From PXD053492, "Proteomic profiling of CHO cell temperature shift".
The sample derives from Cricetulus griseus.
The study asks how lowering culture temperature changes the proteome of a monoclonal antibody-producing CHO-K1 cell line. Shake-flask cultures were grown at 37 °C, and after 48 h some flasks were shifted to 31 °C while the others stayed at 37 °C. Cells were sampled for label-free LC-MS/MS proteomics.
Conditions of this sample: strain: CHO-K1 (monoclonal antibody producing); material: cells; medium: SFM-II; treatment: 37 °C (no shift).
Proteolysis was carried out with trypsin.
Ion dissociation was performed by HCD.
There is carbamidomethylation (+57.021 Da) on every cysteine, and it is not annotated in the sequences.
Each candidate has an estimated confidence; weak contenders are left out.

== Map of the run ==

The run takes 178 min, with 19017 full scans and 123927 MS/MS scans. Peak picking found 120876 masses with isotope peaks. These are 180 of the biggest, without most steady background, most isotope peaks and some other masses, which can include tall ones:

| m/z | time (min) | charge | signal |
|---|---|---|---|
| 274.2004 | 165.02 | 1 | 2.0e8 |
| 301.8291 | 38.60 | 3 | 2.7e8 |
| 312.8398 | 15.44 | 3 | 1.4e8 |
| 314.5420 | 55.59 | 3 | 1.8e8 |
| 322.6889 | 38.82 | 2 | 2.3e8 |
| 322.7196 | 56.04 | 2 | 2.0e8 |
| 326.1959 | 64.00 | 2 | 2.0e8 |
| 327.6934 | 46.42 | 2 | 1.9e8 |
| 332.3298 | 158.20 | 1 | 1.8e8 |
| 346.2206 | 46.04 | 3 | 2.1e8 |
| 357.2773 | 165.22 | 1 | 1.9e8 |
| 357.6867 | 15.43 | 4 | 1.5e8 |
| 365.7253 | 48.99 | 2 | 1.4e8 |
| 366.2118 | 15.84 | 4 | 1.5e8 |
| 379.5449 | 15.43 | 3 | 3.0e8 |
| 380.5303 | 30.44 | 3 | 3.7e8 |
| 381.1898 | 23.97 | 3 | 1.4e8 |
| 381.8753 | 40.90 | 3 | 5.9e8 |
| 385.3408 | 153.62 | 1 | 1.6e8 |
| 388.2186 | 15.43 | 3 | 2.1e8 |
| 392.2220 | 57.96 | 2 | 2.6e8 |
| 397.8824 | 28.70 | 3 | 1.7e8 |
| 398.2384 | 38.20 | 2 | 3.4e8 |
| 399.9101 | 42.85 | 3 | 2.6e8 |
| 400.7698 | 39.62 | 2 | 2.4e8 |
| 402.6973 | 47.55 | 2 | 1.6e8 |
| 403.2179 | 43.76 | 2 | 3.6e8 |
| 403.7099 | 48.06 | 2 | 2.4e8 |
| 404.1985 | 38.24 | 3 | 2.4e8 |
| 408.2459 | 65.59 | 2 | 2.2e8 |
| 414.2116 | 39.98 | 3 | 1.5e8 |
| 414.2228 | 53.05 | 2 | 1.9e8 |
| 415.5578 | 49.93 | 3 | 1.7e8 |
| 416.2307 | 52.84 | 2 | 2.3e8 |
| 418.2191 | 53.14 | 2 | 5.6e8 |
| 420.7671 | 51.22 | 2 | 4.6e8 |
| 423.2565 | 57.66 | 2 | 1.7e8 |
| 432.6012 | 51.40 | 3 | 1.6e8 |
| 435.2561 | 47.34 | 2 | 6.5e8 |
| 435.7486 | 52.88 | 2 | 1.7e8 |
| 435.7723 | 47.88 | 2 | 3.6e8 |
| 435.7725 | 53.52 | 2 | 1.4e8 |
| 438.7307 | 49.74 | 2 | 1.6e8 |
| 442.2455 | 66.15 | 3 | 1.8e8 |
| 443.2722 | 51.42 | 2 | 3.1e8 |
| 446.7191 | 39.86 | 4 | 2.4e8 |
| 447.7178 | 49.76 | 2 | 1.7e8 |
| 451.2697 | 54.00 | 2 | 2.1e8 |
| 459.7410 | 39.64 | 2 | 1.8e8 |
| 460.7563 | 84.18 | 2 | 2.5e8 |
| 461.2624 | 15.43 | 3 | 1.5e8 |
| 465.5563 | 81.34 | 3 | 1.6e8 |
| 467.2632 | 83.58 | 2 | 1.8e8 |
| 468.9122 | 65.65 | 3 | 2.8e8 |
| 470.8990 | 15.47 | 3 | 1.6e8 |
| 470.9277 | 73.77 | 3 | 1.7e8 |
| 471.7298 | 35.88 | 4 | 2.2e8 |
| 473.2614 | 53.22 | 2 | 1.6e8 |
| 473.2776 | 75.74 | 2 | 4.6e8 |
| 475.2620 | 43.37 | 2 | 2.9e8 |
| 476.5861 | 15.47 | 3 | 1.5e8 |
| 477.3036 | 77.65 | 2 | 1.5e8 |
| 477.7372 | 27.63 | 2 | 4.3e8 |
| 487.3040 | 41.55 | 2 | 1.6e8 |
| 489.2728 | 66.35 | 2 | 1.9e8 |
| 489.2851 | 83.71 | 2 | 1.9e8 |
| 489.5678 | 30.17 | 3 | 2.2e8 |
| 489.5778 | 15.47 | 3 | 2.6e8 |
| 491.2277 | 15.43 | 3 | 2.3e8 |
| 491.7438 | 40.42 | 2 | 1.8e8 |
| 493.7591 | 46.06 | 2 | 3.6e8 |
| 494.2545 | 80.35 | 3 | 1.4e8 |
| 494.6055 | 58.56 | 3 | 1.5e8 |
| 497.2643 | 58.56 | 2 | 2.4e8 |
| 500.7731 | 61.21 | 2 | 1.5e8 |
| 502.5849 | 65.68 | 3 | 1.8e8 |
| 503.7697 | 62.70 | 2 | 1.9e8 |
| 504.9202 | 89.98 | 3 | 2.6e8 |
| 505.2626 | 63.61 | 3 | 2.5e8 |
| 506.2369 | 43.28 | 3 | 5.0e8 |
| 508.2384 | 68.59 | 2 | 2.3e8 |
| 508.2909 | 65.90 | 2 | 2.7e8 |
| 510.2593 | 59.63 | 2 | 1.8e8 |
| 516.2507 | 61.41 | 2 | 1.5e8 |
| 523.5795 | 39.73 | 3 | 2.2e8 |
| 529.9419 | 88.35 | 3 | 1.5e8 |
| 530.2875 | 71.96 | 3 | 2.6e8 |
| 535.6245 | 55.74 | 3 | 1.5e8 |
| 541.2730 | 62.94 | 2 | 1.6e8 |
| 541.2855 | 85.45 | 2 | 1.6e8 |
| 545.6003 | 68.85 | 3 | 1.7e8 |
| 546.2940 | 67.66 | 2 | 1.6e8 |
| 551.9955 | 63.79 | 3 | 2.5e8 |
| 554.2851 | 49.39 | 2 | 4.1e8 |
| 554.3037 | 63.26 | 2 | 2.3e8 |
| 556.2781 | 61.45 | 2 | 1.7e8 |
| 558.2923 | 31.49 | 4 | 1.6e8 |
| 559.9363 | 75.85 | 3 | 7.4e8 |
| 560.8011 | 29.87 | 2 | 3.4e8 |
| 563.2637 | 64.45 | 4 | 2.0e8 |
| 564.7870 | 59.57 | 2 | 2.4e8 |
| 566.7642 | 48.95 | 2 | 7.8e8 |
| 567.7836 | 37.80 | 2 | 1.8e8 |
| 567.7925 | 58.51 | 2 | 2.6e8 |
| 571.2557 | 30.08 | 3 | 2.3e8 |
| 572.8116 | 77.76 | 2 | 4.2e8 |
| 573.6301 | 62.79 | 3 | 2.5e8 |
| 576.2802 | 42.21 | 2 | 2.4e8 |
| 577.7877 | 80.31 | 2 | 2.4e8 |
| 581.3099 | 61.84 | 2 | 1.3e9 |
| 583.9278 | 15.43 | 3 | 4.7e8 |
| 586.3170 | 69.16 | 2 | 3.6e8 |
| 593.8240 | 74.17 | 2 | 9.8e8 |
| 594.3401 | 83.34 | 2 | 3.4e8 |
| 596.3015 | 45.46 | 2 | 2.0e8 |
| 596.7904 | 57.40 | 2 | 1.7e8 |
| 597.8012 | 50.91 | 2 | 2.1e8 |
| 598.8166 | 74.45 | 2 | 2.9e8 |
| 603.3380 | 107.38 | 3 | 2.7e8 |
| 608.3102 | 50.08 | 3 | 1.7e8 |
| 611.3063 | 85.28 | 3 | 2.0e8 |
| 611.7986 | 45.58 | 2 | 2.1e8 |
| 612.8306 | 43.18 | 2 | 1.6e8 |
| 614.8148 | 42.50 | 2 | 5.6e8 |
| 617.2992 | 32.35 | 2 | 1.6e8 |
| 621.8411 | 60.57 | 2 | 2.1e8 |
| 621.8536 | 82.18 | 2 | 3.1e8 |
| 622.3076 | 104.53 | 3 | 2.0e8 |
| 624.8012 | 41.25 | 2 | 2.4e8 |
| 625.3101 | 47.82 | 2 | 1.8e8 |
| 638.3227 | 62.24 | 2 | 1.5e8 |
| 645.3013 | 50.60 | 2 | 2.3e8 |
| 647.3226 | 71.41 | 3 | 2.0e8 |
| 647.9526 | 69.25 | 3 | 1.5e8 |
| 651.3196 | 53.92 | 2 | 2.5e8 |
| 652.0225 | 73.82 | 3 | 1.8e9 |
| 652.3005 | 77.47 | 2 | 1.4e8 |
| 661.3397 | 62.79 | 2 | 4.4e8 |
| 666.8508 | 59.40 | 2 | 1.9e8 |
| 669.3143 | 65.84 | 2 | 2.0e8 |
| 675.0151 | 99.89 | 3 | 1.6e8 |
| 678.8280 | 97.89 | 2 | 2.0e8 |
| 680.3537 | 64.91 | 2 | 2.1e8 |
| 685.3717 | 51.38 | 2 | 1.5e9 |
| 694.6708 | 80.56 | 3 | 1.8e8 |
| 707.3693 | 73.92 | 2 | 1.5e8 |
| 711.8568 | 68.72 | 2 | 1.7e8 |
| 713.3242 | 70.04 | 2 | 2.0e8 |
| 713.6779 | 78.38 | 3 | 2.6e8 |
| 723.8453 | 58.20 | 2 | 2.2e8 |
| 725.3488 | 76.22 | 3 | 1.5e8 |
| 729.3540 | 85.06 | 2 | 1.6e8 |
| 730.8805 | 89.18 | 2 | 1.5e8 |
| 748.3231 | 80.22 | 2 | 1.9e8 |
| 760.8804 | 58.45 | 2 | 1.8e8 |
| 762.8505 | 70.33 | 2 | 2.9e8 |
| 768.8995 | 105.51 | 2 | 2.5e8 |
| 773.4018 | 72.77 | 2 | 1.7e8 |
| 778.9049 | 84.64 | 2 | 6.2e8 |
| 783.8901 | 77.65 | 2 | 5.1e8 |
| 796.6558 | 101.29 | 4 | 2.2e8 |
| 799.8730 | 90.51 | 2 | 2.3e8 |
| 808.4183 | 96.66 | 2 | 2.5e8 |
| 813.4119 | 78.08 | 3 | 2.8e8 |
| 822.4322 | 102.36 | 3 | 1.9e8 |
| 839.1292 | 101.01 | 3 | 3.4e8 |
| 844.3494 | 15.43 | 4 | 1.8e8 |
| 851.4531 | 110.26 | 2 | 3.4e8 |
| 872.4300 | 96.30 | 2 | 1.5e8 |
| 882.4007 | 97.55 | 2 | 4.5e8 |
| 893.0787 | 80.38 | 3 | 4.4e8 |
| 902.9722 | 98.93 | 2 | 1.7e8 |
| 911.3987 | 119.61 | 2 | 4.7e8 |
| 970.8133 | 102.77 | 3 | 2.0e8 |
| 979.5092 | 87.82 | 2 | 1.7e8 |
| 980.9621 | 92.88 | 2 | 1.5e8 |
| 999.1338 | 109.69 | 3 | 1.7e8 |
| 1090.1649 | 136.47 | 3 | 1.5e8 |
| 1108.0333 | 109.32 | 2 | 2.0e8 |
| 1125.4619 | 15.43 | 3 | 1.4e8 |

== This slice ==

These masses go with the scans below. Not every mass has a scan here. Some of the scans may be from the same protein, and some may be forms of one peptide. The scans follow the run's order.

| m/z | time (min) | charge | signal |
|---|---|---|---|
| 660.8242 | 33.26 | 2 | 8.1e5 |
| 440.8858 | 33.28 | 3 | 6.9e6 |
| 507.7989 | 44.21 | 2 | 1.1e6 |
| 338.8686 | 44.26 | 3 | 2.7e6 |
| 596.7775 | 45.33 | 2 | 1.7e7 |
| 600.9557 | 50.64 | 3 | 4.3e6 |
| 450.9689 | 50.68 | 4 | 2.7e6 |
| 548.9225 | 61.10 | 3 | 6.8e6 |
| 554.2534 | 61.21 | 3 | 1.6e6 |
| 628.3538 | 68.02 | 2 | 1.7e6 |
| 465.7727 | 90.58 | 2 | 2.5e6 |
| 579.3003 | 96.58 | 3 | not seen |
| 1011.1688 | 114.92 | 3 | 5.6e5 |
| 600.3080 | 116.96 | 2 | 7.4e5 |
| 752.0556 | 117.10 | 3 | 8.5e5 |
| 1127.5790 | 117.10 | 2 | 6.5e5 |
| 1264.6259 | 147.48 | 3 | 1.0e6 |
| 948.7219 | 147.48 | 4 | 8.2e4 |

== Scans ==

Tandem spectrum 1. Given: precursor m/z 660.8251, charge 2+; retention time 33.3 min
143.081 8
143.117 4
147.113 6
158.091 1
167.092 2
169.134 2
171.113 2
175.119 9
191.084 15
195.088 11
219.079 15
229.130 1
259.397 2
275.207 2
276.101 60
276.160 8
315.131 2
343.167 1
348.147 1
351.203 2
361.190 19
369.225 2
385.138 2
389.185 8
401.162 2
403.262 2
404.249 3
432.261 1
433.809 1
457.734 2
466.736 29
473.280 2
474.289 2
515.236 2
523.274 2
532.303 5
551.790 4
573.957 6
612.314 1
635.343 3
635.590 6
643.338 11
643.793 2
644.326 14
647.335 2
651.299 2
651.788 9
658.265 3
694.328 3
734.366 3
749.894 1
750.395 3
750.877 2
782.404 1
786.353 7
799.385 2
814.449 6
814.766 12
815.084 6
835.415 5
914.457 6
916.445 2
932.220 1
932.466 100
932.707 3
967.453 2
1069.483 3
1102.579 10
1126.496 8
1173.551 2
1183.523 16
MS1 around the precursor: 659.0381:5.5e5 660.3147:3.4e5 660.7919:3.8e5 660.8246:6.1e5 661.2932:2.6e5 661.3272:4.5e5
Possible sequences:
* SMGLPTSDEQKK - 99%
Source protein: Nuclear migration protein nudC (Nudc, A0A061IEW1)
Peak annotations: y1 (147.113); y2 (275.207); y3 (403.262); y4 (532.303); y5 (647.335); y6 (734.366); y7 (835.415); y8 (932.466); y8++ (466.736); y9++ (523.274); y10 (1102.579); y10++ (551.790); b2 (219.079); b3 (276.101); b4 (389.185); y8-H2O (914.457); y8-H2O++ (457.734); a2 (191.084); a4 (361.190); int(GL-CO) (143.117); int(GL) (171.113); int(PTSDEQ) (658.265)

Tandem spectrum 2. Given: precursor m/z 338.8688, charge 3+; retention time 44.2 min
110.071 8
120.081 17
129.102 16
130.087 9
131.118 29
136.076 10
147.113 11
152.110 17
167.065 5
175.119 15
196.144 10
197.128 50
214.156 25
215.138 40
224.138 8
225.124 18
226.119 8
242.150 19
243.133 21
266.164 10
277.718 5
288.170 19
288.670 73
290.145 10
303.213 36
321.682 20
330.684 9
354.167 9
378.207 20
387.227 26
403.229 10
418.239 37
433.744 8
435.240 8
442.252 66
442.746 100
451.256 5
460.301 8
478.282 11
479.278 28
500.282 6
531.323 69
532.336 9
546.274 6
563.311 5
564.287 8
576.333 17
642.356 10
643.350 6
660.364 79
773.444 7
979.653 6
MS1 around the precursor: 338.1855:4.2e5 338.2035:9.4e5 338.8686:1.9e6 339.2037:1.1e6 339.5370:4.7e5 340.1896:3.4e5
Possible sequences:
* LQLEIDRK - 99%
Source protein: Nuclear migration protein nudC (Nudc, A0A061IEW1)
Peak annotations: y1 (147.113); y2 (303.213); y2++ (152.110); y3 (418.239); y4 (531.323); y4++ (266.164); y5 (660.364); y5++ (330.684); y6 (773.444); y6++ (387.227); y7++ (451.256); b2 (242.150); y1-H2O (129.102); y1-NH3 (130.087); y5-H2O (642.356); y5-H2O++ (321.682); y7-H2O++ (442.252); y7-NH3++ (442.746); b2-H2O (224.138); b2-NH3 (225.124); a2 (214.156); int(LE-CO) (215.138); int(LE) (243.133)

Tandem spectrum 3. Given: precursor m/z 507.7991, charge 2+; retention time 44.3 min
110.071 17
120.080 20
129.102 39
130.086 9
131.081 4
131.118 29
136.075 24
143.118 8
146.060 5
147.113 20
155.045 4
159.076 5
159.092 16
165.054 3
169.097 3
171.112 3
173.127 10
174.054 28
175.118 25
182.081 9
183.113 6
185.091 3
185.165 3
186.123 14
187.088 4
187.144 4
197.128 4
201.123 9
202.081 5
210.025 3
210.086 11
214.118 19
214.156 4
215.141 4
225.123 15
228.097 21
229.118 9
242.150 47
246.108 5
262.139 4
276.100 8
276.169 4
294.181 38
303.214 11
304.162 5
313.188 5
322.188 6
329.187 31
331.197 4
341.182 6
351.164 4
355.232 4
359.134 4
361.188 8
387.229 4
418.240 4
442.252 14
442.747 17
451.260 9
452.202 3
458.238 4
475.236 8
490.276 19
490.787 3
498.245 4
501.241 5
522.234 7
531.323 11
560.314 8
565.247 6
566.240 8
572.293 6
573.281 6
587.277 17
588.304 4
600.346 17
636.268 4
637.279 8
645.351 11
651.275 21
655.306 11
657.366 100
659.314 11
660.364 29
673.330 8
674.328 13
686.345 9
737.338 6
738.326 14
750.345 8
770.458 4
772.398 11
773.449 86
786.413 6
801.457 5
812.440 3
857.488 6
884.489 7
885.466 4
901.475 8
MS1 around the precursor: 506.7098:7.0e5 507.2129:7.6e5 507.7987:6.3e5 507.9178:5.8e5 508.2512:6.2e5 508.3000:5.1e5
The same neutral mass as scan 2, in a different charge state and at about the same time. The peaks in common include scan 2's y1, y2, y3, y4, y5, y6, y6++ and y7++.
Possible sequences:
* LQLEIDRK - 99%
Source protein: Nuclear migration protein nudC (Nudc, A0A061IEW1)
Peak annotations: y1 (147.113); y2 (303.214); y3 (418.240); y4 (531.323); y5 (660.364); y6 (773.449); y6++ (387.229); y7++ (451.260); b2 (242.150); b3 (355.232); y1-H2O (129.102); y1-NH3 (130.086); y7-NH3 (884.489); y7-H2O++ (442.252); y7-NH3++ (442.747); b2-NH3 (225.123); a2 (214.156)

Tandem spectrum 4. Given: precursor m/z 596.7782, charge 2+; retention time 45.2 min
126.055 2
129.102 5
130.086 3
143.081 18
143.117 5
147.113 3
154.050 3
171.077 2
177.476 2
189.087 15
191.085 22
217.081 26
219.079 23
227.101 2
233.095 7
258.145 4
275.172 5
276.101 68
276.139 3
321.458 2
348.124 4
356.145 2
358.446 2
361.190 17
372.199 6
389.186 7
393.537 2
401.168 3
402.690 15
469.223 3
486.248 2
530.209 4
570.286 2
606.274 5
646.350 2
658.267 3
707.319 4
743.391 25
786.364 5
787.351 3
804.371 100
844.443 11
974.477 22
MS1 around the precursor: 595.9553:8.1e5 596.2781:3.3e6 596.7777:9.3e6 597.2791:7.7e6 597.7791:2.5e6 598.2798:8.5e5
Compared with scan 1, this peptide measures about 128.09 Da lighter. Recurring here: that scan's b2, b3, b4 and y1. Shifted by that mass, divided by the ion's charge: that scan's y3 to 275.172 (y2 here), y6 to 606.274 (y5 here), y7 to 707.319 (y6 here), y8 to 804.371 (y7 here), y8++ to 402.690 (y7++ here).
Possible sequences:
* SMGLPTSDEQK - 99%
Source protein: Nuclear migration protein nudC (Nudc, A0A061IEW1)
Peak annotations: y1 (147.113); y2 (275.172); y5 (606.274); y6 (707.319); y7 (804.371); y7++ (402.690); y9 (974.477); b2 (219.079); b3 (276.101); b4 (389.186); y1-H2O (129.102); y1-NH3 (130.086); y2-NH3 (258.145); y7-H2O (786.364); y7-NH3 (787.351); a2 (191.085); a4 (361.190); int(TS-H2O) (171.077); int(TS) (189.087); int(PTSD) (401.168); int(PTSDE) (530.209); int(PTSDEQ) (658.267)

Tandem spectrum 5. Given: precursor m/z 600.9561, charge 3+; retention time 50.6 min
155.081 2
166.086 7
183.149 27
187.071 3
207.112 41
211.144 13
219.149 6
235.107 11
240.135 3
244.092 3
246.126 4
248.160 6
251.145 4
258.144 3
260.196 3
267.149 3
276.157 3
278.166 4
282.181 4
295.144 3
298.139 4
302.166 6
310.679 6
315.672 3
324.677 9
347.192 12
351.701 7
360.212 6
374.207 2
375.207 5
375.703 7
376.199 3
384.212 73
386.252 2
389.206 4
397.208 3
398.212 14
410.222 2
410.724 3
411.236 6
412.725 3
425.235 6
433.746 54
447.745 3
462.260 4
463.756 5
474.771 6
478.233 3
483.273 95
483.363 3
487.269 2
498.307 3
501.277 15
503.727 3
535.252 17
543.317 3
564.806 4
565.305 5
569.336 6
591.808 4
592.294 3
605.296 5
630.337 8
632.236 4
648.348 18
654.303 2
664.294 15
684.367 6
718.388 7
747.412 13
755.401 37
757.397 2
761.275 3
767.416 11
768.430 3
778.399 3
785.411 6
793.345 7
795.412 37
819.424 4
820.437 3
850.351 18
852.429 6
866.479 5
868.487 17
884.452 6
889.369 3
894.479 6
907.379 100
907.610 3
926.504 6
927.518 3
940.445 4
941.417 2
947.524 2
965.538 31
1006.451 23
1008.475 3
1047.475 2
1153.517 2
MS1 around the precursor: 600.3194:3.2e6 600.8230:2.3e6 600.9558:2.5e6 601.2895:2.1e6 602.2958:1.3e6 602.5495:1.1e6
Possible sequences:
* RKTDFFVGGEEGMAEK - 99%
Source protein: Nuclear migration protein nudC (Nudc, A0A061IEW1)
Peak annotations: y2 (276.157); y3 (347.192); y4 (478.233); y5 (535.252); y6 (664.294); y7 (793.345); y8 (850.351); y9 (907.379); y10 (1006.451); y10++ (503.727); y11 (1153.517); b3 (386.252); b4 (501.277); b4++ (251.145); b5 (648.348); b5++ (324.677); b6 (795.412); b6++ (398.212); b7 (894.479); b7++ (447.745); y2-H2O (258.144); y9-H2O (889.369); b4-H2O (483.273); b5-H2O (630.337); b5-H2O++ (315.672); b6-NH3 (778.399); b6-H2O++ (389.206); a6 (767.416); int(GE) (187.071); int(GGE) (244.092); int(FF-CO) (267.149); int(FF) (295.144)
Probably co-isolated: AYPLADAHLTK, 2+, precursor 600.32. Ions: b2 (235.107); y2 (248.160); y5 (569.336); y6 (684.367); y7 (755.401); y8 (868.487); y9 (965.538)

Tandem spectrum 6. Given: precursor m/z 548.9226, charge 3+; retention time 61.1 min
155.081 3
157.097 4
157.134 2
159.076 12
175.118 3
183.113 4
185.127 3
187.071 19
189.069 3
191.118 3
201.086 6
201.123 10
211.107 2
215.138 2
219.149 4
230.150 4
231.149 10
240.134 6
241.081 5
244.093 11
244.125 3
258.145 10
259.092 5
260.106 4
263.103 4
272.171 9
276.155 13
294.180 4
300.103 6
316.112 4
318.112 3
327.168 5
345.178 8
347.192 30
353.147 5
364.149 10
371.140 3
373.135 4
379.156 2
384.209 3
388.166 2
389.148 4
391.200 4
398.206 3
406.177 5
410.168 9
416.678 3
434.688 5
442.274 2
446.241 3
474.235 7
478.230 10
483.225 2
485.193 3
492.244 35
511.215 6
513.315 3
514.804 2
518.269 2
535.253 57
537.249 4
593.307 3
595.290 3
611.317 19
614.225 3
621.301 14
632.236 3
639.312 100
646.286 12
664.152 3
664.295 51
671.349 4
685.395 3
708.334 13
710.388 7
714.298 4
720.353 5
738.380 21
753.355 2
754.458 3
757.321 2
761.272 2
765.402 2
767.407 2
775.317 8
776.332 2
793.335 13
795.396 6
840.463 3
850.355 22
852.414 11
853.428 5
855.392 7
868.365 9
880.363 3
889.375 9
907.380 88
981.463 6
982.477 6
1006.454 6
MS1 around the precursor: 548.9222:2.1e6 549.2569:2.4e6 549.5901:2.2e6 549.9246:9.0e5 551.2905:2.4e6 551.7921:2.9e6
Compared with scan 5, this peptide measures about 156.10 Da lighter. Recurring here: that scan's y3, y4, y5, y6, y7, y8, y9 and y10. Shifted by that mass: scan 5's b3 to 230.150 (b2 here), b4 to 345.178 (b3 here), b5 to 492.244 (b4 here), b6 to 639.312 (b5 here), b7 to 738.380 (b6 here).
Possible sequences:
* KTDFFVGGEEGMAEK - 99%
Source protein: Nuclear migration protein nudC (Nudc, A0A061IEW1)
Peak annotations: y2 (276.155); y3 (347.192); y4 (478.230); y5 (535.253); y6 (664.295); y7 (793.335); y8 (850.355); y9 (907.380); y10 (1006.454); b2 (230.150); b3 (345.178); b4 (492.244); b5 (639.312); b6 (738.380); b7 (795.396); b7++ (398.206); b8 (852.414); b9 (981.463); y2-H2O (258.145); y6-H2O (646.286); y7-H2O (775.317); y7-H2O++ (388.166); y8-H2O++ (416.678); y9-H2O (889.375); b3-H2O (327.168); b4-H2O (474.235); b5-H2O (621.301); a5 (611.317); a6 (710.388); a7 (767.407); int(VG) (157.097); int(GE-CO) (159.076); int(GE) (187.071); int(GM) (189.069); int(AE) (201.086); int(EE-H2O) (241.081); int(GGE) (244.093); int(EE) (259.092); int(GMA) (260.106); int(DF) (263.103); int(EGM-H2O) (300.103); int(GEE) (316.112); int(EGM) (318.112); int(TDF) (364.149); int(GGEE) (373.135); int(EGMA) (389.148); int(DFF) (410.168); int(TDFF) (511.215)

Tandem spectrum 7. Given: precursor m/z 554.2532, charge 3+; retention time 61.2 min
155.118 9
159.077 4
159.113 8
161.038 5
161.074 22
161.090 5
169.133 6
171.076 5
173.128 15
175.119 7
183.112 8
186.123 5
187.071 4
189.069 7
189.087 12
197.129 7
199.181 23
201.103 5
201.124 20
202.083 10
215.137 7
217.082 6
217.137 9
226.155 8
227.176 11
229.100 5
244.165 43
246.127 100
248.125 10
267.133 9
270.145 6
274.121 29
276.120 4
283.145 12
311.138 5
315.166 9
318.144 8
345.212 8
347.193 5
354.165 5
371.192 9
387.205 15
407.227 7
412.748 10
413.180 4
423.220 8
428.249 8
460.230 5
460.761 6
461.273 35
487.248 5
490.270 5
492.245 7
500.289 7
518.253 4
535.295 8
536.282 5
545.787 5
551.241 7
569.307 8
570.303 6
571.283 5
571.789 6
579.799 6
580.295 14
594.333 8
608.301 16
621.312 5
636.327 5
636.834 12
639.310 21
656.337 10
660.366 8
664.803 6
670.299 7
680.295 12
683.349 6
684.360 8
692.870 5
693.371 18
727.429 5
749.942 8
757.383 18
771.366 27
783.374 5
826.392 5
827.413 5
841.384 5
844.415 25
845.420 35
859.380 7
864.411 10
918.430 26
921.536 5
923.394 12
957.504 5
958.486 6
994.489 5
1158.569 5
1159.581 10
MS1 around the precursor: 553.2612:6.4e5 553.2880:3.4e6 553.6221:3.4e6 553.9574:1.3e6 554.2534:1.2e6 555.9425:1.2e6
Relative to scan 6, the neutral mass is about 15.99 Da heavier. Recurring here: scan 6's b4, b5 and y3. Shifted by that mass: that scan's y5 to 551.241, y6 to 680.295.
Possible sequences:
* KTDFFVGGEEGM[Oxidation]AEK - 90%
Source protein: Nuclear migration protein nudC (Nudc, A0A061IEW1)
Peak annotations: y3 (347.193); y5 (551.241); y6 (680.295); y9 (923.394); b4 (492.245); b5 (639.310); y5-CH4SO (487.248); y9-CH4SO (859.380); b5-H2O (621.312)

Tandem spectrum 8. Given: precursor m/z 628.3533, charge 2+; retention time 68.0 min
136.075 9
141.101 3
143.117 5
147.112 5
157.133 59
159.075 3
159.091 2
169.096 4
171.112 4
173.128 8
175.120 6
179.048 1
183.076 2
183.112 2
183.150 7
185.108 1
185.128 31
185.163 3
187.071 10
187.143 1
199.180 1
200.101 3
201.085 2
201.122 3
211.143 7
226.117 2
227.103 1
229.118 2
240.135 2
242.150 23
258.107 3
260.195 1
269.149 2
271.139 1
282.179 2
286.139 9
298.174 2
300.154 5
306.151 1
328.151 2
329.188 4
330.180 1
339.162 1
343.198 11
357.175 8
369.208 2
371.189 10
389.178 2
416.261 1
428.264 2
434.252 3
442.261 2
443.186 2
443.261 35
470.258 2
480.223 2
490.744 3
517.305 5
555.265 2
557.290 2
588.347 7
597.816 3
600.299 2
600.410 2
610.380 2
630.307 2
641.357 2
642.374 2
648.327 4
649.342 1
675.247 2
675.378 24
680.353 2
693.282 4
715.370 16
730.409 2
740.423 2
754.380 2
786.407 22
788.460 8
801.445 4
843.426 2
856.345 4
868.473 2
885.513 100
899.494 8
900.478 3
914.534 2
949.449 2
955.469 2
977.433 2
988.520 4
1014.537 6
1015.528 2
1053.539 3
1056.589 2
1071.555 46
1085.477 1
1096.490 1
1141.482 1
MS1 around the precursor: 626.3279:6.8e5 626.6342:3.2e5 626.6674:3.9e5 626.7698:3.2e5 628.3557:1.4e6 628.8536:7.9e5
Possible sequences:
* ALGEPLSATQLR - 99%
Source protein: Cholinephosphotransferase 1 (Chpt1, A0A8C2LVF9)
Peak annotations: y1 (175.120); y3 (416.261); y4 (517.305); y5 (588.347); y6 (675.378); y7 (788.460); y8 (885.513); y8++ (443.261); b2 (185.128); b3 (242.150); b4 (371.189); y6-H2O++ (329.188); y8-H2O++ (434.252); a2 (157.133); a4 (343.198); int(LG-CO) (143.117); int(SA) (159.075); int(LG) (171.112); int(LS-CO) (173.128); int(LS-H2O) (183.112); int(PL-CO) (183.150); int(GE) (187.071); int(LS) (201.122); int(PL) (211.143); int(EP) (227.103); int(PLS) (298.174); int(LGE) (300.154); int(PLSAT) (470.258)

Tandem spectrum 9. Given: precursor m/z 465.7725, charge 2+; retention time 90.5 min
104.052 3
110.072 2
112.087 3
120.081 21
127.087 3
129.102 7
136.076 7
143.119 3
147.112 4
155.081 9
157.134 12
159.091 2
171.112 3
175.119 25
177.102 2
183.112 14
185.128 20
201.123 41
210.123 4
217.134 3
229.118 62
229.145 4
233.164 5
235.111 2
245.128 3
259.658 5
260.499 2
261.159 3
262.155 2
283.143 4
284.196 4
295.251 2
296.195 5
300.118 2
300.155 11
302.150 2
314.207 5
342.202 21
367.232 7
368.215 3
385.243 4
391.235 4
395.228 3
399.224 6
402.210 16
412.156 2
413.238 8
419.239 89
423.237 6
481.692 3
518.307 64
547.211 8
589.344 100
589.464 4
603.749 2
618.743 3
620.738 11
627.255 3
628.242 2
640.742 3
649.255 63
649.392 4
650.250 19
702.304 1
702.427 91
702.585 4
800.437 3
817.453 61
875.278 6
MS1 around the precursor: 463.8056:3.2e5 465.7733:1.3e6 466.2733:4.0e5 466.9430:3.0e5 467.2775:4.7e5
Possible sequences:
* LDLAVPFR - 99%
Source protein: Nuclear migration protein nudC (Nudc, A0A061IEW1)
Peak annotations: y1 (175.119); y3 (419.239); y4 (518.307); y4++ (259.658); y5 (589.344); y6 (702.427); y7 (817.453); b2 (229.118); b3 (342.202); b4 (413.238); y3-NH3 (402.210); b4-H2O (395.228); a2 (201.123); a3 (314.207); a4 (385.243); int(AV-CO) (143.119); int(LA-CO) (157.134); int(AV) (171.112); int(LA) (185.128); int(PF-CO) (217.134); int(PF) (245.128); int(LAV) (284.196); int(DLA) (300.155); int(DLAV) (399.224); Imm-R-NH3 (112.087); Imm-F (120.081)

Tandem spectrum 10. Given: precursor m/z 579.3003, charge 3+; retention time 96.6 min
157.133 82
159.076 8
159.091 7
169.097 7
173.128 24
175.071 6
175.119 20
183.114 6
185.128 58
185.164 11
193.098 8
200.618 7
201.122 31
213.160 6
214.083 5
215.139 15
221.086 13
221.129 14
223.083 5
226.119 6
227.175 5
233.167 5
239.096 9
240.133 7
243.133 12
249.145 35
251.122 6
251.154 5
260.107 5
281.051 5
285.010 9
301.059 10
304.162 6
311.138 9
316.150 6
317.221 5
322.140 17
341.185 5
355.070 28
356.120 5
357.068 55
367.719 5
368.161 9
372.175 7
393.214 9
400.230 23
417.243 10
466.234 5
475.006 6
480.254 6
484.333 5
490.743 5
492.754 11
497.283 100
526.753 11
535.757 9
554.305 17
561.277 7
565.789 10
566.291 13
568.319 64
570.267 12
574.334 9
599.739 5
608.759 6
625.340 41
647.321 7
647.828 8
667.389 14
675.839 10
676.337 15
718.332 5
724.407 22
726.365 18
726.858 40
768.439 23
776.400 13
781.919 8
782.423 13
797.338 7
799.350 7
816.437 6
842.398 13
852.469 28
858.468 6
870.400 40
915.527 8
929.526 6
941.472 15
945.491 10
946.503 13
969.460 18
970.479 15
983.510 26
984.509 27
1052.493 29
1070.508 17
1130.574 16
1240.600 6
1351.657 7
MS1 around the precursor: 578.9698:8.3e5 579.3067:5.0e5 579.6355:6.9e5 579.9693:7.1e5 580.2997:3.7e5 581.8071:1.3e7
Possible sequences:
* ALVTGYFMQ[Deamidated]VAHLER - 40%
Source protein: ATP-dependent RNA helicase DHX15 (Dhx15, A0A3L7INC4), if the peptide is right
Peak annotations: y1 (175.119); y2 (304.162); y3 (417.243); y4 (554.305); y5 (625.340); y6 (724.407); y8 (984.509); y8++ (492.754); y9++ (566.291); y10++ (647.828); y11 (1351.657); y11++ (676.337); y12++ (726.858); y13++ (776.400); b2 (185.128); y3-NH3 (400.230); y3-NH3++ (200.618); y12-NH3++ (718.332); a2 (157.133); int(TGY) (322.140); int(GYF) (368.161)

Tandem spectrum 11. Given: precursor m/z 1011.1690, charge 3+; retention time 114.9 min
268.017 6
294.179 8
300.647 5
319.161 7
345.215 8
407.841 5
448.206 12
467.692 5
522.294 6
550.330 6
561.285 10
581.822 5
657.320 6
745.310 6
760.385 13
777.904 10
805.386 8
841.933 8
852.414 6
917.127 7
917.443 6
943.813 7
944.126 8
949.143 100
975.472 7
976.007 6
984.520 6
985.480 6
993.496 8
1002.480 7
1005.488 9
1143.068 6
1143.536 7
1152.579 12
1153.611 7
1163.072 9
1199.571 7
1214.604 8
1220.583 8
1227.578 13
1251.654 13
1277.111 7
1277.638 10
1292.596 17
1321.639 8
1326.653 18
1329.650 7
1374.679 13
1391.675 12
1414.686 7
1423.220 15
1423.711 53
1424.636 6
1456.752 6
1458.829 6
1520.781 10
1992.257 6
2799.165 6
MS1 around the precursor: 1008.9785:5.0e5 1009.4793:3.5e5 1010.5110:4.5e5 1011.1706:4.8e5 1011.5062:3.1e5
Possible sequences:
* GQPPVIDGELYN[Deamidated]EVKVEESSWLIEDGK - 80%
Source protein: Nuclear migration protein nudC (Nudc, A0A061IEW1), if the peptide is right
Peak annotations: y3 (319.161); y4 (448.206); y5 (561.285); y11 (1292.596); y12 (1391.675); y13++ (760.385); y20++ (1163.072); y21++ (1220.583); y22++ (1277.111); y23++ (1326.653); y24+++ (917.127); y25++ (1423.711); b25++ (1414.686); b11-NH3 (1152.579); b22-NH3++ (1227.578); precursor-NH3+++ (1005.488); int(PPVID) (522.294)

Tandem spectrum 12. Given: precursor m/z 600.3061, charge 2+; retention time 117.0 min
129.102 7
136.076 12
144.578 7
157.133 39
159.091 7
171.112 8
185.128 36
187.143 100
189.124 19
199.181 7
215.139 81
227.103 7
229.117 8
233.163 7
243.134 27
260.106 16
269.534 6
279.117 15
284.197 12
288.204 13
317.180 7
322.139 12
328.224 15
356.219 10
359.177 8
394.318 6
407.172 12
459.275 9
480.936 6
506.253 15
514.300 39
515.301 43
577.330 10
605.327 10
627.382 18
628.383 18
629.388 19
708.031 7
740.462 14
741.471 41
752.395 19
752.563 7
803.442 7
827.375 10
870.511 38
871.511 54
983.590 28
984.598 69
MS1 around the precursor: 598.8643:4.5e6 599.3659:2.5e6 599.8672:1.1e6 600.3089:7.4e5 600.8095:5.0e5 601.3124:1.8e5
Possible sequences:
* ALVTGYFMQVA - 90%
Source protein: ATP-dependent RNA helicase DHX15 (Dhx15, A0A3L7INC4)
Peak annotations: y2 (189.124); y3 (317.180); b2 (185.128); b3 (284.197); b6 (605.327); b7 (752.395); y2-H2O (171.112); a2 (157.133); a6 (577.330); Imm-Y (136.076)

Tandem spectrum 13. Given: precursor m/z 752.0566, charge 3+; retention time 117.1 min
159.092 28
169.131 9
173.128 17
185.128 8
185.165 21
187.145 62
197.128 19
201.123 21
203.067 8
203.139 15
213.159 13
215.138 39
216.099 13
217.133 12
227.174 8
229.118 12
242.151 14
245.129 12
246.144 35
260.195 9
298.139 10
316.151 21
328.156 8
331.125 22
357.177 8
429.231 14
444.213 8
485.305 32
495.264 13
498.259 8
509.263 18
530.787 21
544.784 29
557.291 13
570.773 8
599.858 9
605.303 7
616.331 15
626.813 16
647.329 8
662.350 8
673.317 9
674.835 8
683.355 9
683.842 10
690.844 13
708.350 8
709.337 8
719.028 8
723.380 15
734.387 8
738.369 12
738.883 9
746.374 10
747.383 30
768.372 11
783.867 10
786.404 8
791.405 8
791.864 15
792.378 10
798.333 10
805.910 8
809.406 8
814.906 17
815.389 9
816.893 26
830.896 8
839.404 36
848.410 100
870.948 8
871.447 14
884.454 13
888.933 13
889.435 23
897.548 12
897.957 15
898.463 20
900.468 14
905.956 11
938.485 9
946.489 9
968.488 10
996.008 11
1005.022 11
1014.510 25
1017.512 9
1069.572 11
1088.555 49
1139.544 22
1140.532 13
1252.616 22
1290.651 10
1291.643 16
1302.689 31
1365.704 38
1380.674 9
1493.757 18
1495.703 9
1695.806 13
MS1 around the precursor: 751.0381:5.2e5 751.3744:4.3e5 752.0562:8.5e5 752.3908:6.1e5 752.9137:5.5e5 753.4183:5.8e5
Possible sequences:
* LSDLQTQLSHEIQSDVLTIN - 99%
Source protein: DNA-directed RNA polymerase II subunit RPB3 (Polr2c, G3I3K9)
Peak annotations: y2 (246.144); b2 (201.123); b3 (316.151); b4 (429.231); b5 (557.291); b7 (786.404); b11 (1252.616); b11++ (626.813); b12 (1365.704); b12++ (683.355); b13 (1493.757); b13++ (747.383); b15 (1695.806); b15++ (848.410); b16++ (897.957); b18++ (1005.022); y2-NH3 (229.118); y8-H2O (871.447); b3-H2O (298.139); b9-H2O (968.488); b12-NH3++ (674.835); b13-H2O++ (738.369); b13-NH3++ (738.883); b15-H2O++ (839.404); b16-H2O++ (888.933); b16-NH3++ (889.435); b18-H2O++ (996.008); a2 (173.128); precursor-NH3+++ (746.374); int(QSD) (331.125); int(DLQ) (357.177); b16++ isotope (898.463)

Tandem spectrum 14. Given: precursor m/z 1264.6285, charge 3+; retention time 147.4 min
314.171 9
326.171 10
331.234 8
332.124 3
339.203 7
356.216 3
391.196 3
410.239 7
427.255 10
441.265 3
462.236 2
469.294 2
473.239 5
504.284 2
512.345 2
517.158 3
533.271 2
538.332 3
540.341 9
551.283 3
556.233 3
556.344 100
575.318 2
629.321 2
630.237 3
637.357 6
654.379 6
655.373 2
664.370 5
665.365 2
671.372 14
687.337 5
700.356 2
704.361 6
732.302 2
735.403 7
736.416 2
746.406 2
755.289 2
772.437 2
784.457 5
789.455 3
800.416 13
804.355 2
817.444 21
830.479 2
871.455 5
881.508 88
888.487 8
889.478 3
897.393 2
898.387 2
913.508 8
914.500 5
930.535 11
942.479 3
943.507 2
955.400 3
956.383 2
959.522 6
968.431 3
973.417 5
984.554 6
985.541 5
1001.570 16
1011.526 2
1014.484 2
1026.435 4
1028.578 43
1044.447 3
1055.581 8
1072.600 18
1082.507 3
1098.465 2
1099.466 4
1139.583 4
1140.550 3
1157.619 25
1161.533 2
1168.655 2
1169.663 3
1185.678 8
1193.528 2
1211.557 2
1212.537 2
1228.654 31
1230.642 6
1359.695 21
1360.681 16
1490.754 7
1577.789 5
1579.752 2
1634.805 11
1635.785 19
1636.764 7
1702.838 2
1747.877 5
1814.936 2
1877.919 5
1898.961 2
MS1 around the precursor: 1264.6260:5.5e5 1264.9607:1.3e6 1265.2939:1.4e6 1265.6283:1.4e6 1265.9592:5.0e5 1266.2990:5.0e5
Possible sequences:
* ALELLNYLAALNDDGDLTELGSMMAEFPLDPQLAK - 99%
Source protein: ATP-dependent RNA helicase DHX15 (Dhx15, A0A3L7INC4)
Peak annotations: y3 (331.234); y5 (556.344); y6 (671.372); y7 (784.457); y8 (881.508); y8++ (441.265); y9 (1028.578); y10 (1157.619); y11 (1228.654); y12 (1359.695); y13 (1490.754); y14 (1577.789); y15 (1634.805); y16 (1747.877); b3 (314.171); b4 (427.255); b5 (540.341); b6 (654.379); b7 (817.444); b8 (930.535); b9 (1001.570); b10 (1072.600); b11 (1185.678); b17 (1814.936); b6-NH3 (637.357); b7-NH3 (800.416); b8-NH3 (913.508); b9-NH3 (984.554); b10-NH3 (1055.581); b11-NH3 (1168.655); b18-NH3 (1898.961); a5 (512.345); a7 (789.455); int(PLD) (326.171); int(PQL) (339.203); int(LEL) (356.216); int(LNY) (391.196); int(PQLA) (410.239); int(NYLA) (462.236); int(FPLD) (473.239); int(LLNY) (504.284); int(PLDPQ) (551.283); int(PLDPQL) (664.370); b11-NH3 isotope (1169.663)

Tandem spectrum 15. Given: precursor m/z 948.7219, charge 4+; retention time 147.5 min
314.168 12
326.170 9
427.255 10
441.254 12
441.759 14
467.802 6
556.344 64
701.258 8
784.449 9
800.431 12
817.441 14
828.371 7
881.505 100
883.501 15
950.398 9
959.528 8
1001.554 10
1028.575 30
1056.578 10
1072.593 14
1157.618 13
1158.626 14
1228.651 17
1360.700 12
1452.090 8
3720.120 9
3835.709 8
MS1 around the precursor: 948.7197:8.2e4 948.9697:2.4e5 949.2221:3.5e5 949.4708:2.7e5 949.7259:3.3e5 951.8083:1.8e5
The same neutral mass as scan 14, in a different charge state and at about the same time. The peaks in common include scan 14's b10, y5, y7, y8, y8++, y9, y10 and y11.
Possible sequences:
* ALELLNYLAALNDDGDLTELGSMMAEFPLDPQLAK - 90%
Source protein: ATP-dependent RNA helicase DHX15 (Dhx15, A0A3L7INC4)
Peak annotations: y5 (556.344); y7 (784.449); y8 (881.505); y8++ (441.254); y9 (1028.575); y10 (1157.618); y11 (1228.651); b3 (314.168); b4 (427.255); b7 (817.441); b9 (1001.554); b10 (1072.593); b7-NH3 (800.431); int(PLD) (326.170); y10 isotope (1158.626)

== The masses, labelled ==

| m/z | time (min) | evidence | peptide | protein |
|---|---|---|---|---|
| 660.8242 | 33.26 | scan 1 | SMGLPTSDEQKK | Nudc |
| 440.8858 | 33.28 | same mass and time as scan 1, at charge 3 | SMGLPTSDEQKK | Nudc |
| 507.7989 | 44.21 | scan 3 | LQLEIDRK | Nudc |
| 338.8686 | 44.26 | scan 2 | LQLEIDRK | Nudc |
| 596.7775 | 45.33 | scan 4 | SMGLPTSDEQK | Nudc |
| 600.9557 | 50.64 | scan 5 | RKTDFFVGGEEGMAEK | Nudc |
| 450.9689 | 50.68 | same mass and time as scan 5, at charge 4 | RKTDFFVGGEEGMAEK | Nudc |
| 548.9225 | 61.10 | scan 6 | KTDFFVGGEEGMAEK | Nudc |
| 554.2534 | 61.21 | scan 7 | KTDFFVGGEEGM[Oxidation]AEK | Nudc |
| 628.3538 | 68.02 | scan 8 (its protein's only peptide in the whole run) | ALGEPLSATQLR | Chpt1 (rests on one peptide) |
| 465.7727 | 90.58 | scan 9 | LDLAVPFR | Nudc |
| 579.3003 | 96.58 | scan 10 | ALVTGYFMQ[Deamidated]VAHLER (only a guess) | Dhx15, if the peptide is right |
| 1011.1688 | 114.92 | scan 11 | GQPPVIDGELYN[Deamidated]EVKVEESSWLIEDGK (uncertain) | Nudc, if the peptide is right |
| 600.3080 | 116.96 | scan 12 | ALVTGYFMQVA | Dhx15 |
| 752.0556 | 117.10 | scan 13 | LSDLQTQLSHEIQSDVLTIN | Polr2c |
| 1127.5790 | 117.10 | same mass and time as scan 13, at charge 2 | LSDLQTQLSHEIQSDVLTIN | Polr2c |
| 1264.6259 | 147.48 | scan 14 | ALELLNYLAALNDDGDLTELGSMMAEFPLDPQLAK | Dhx15 |
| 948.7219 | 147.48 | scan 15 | ALELLNYLAALNDDGDLTELGSMMAEFPLDPQLAK | Dhx15 |

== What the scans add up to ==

- Scans 1, 2, 3, 4, 5, 6, 7 and 9: 6 peptides of Nuclear migration protein nudC (Nudc, A0A061IEW1). These scans cover residues 38-53, 115-122, 181-188 and 298-309 of its 331 residues. Scan 11 may belong here too.
- Scans 12, 14 and 15: 2 peptides of ATP-dependent RNA helicase DHX15 (Dhx15, A0A3L7INC4). These scans cover residues 539-573 and 692-702 of its 795 residues. Scan 10 may belong here too.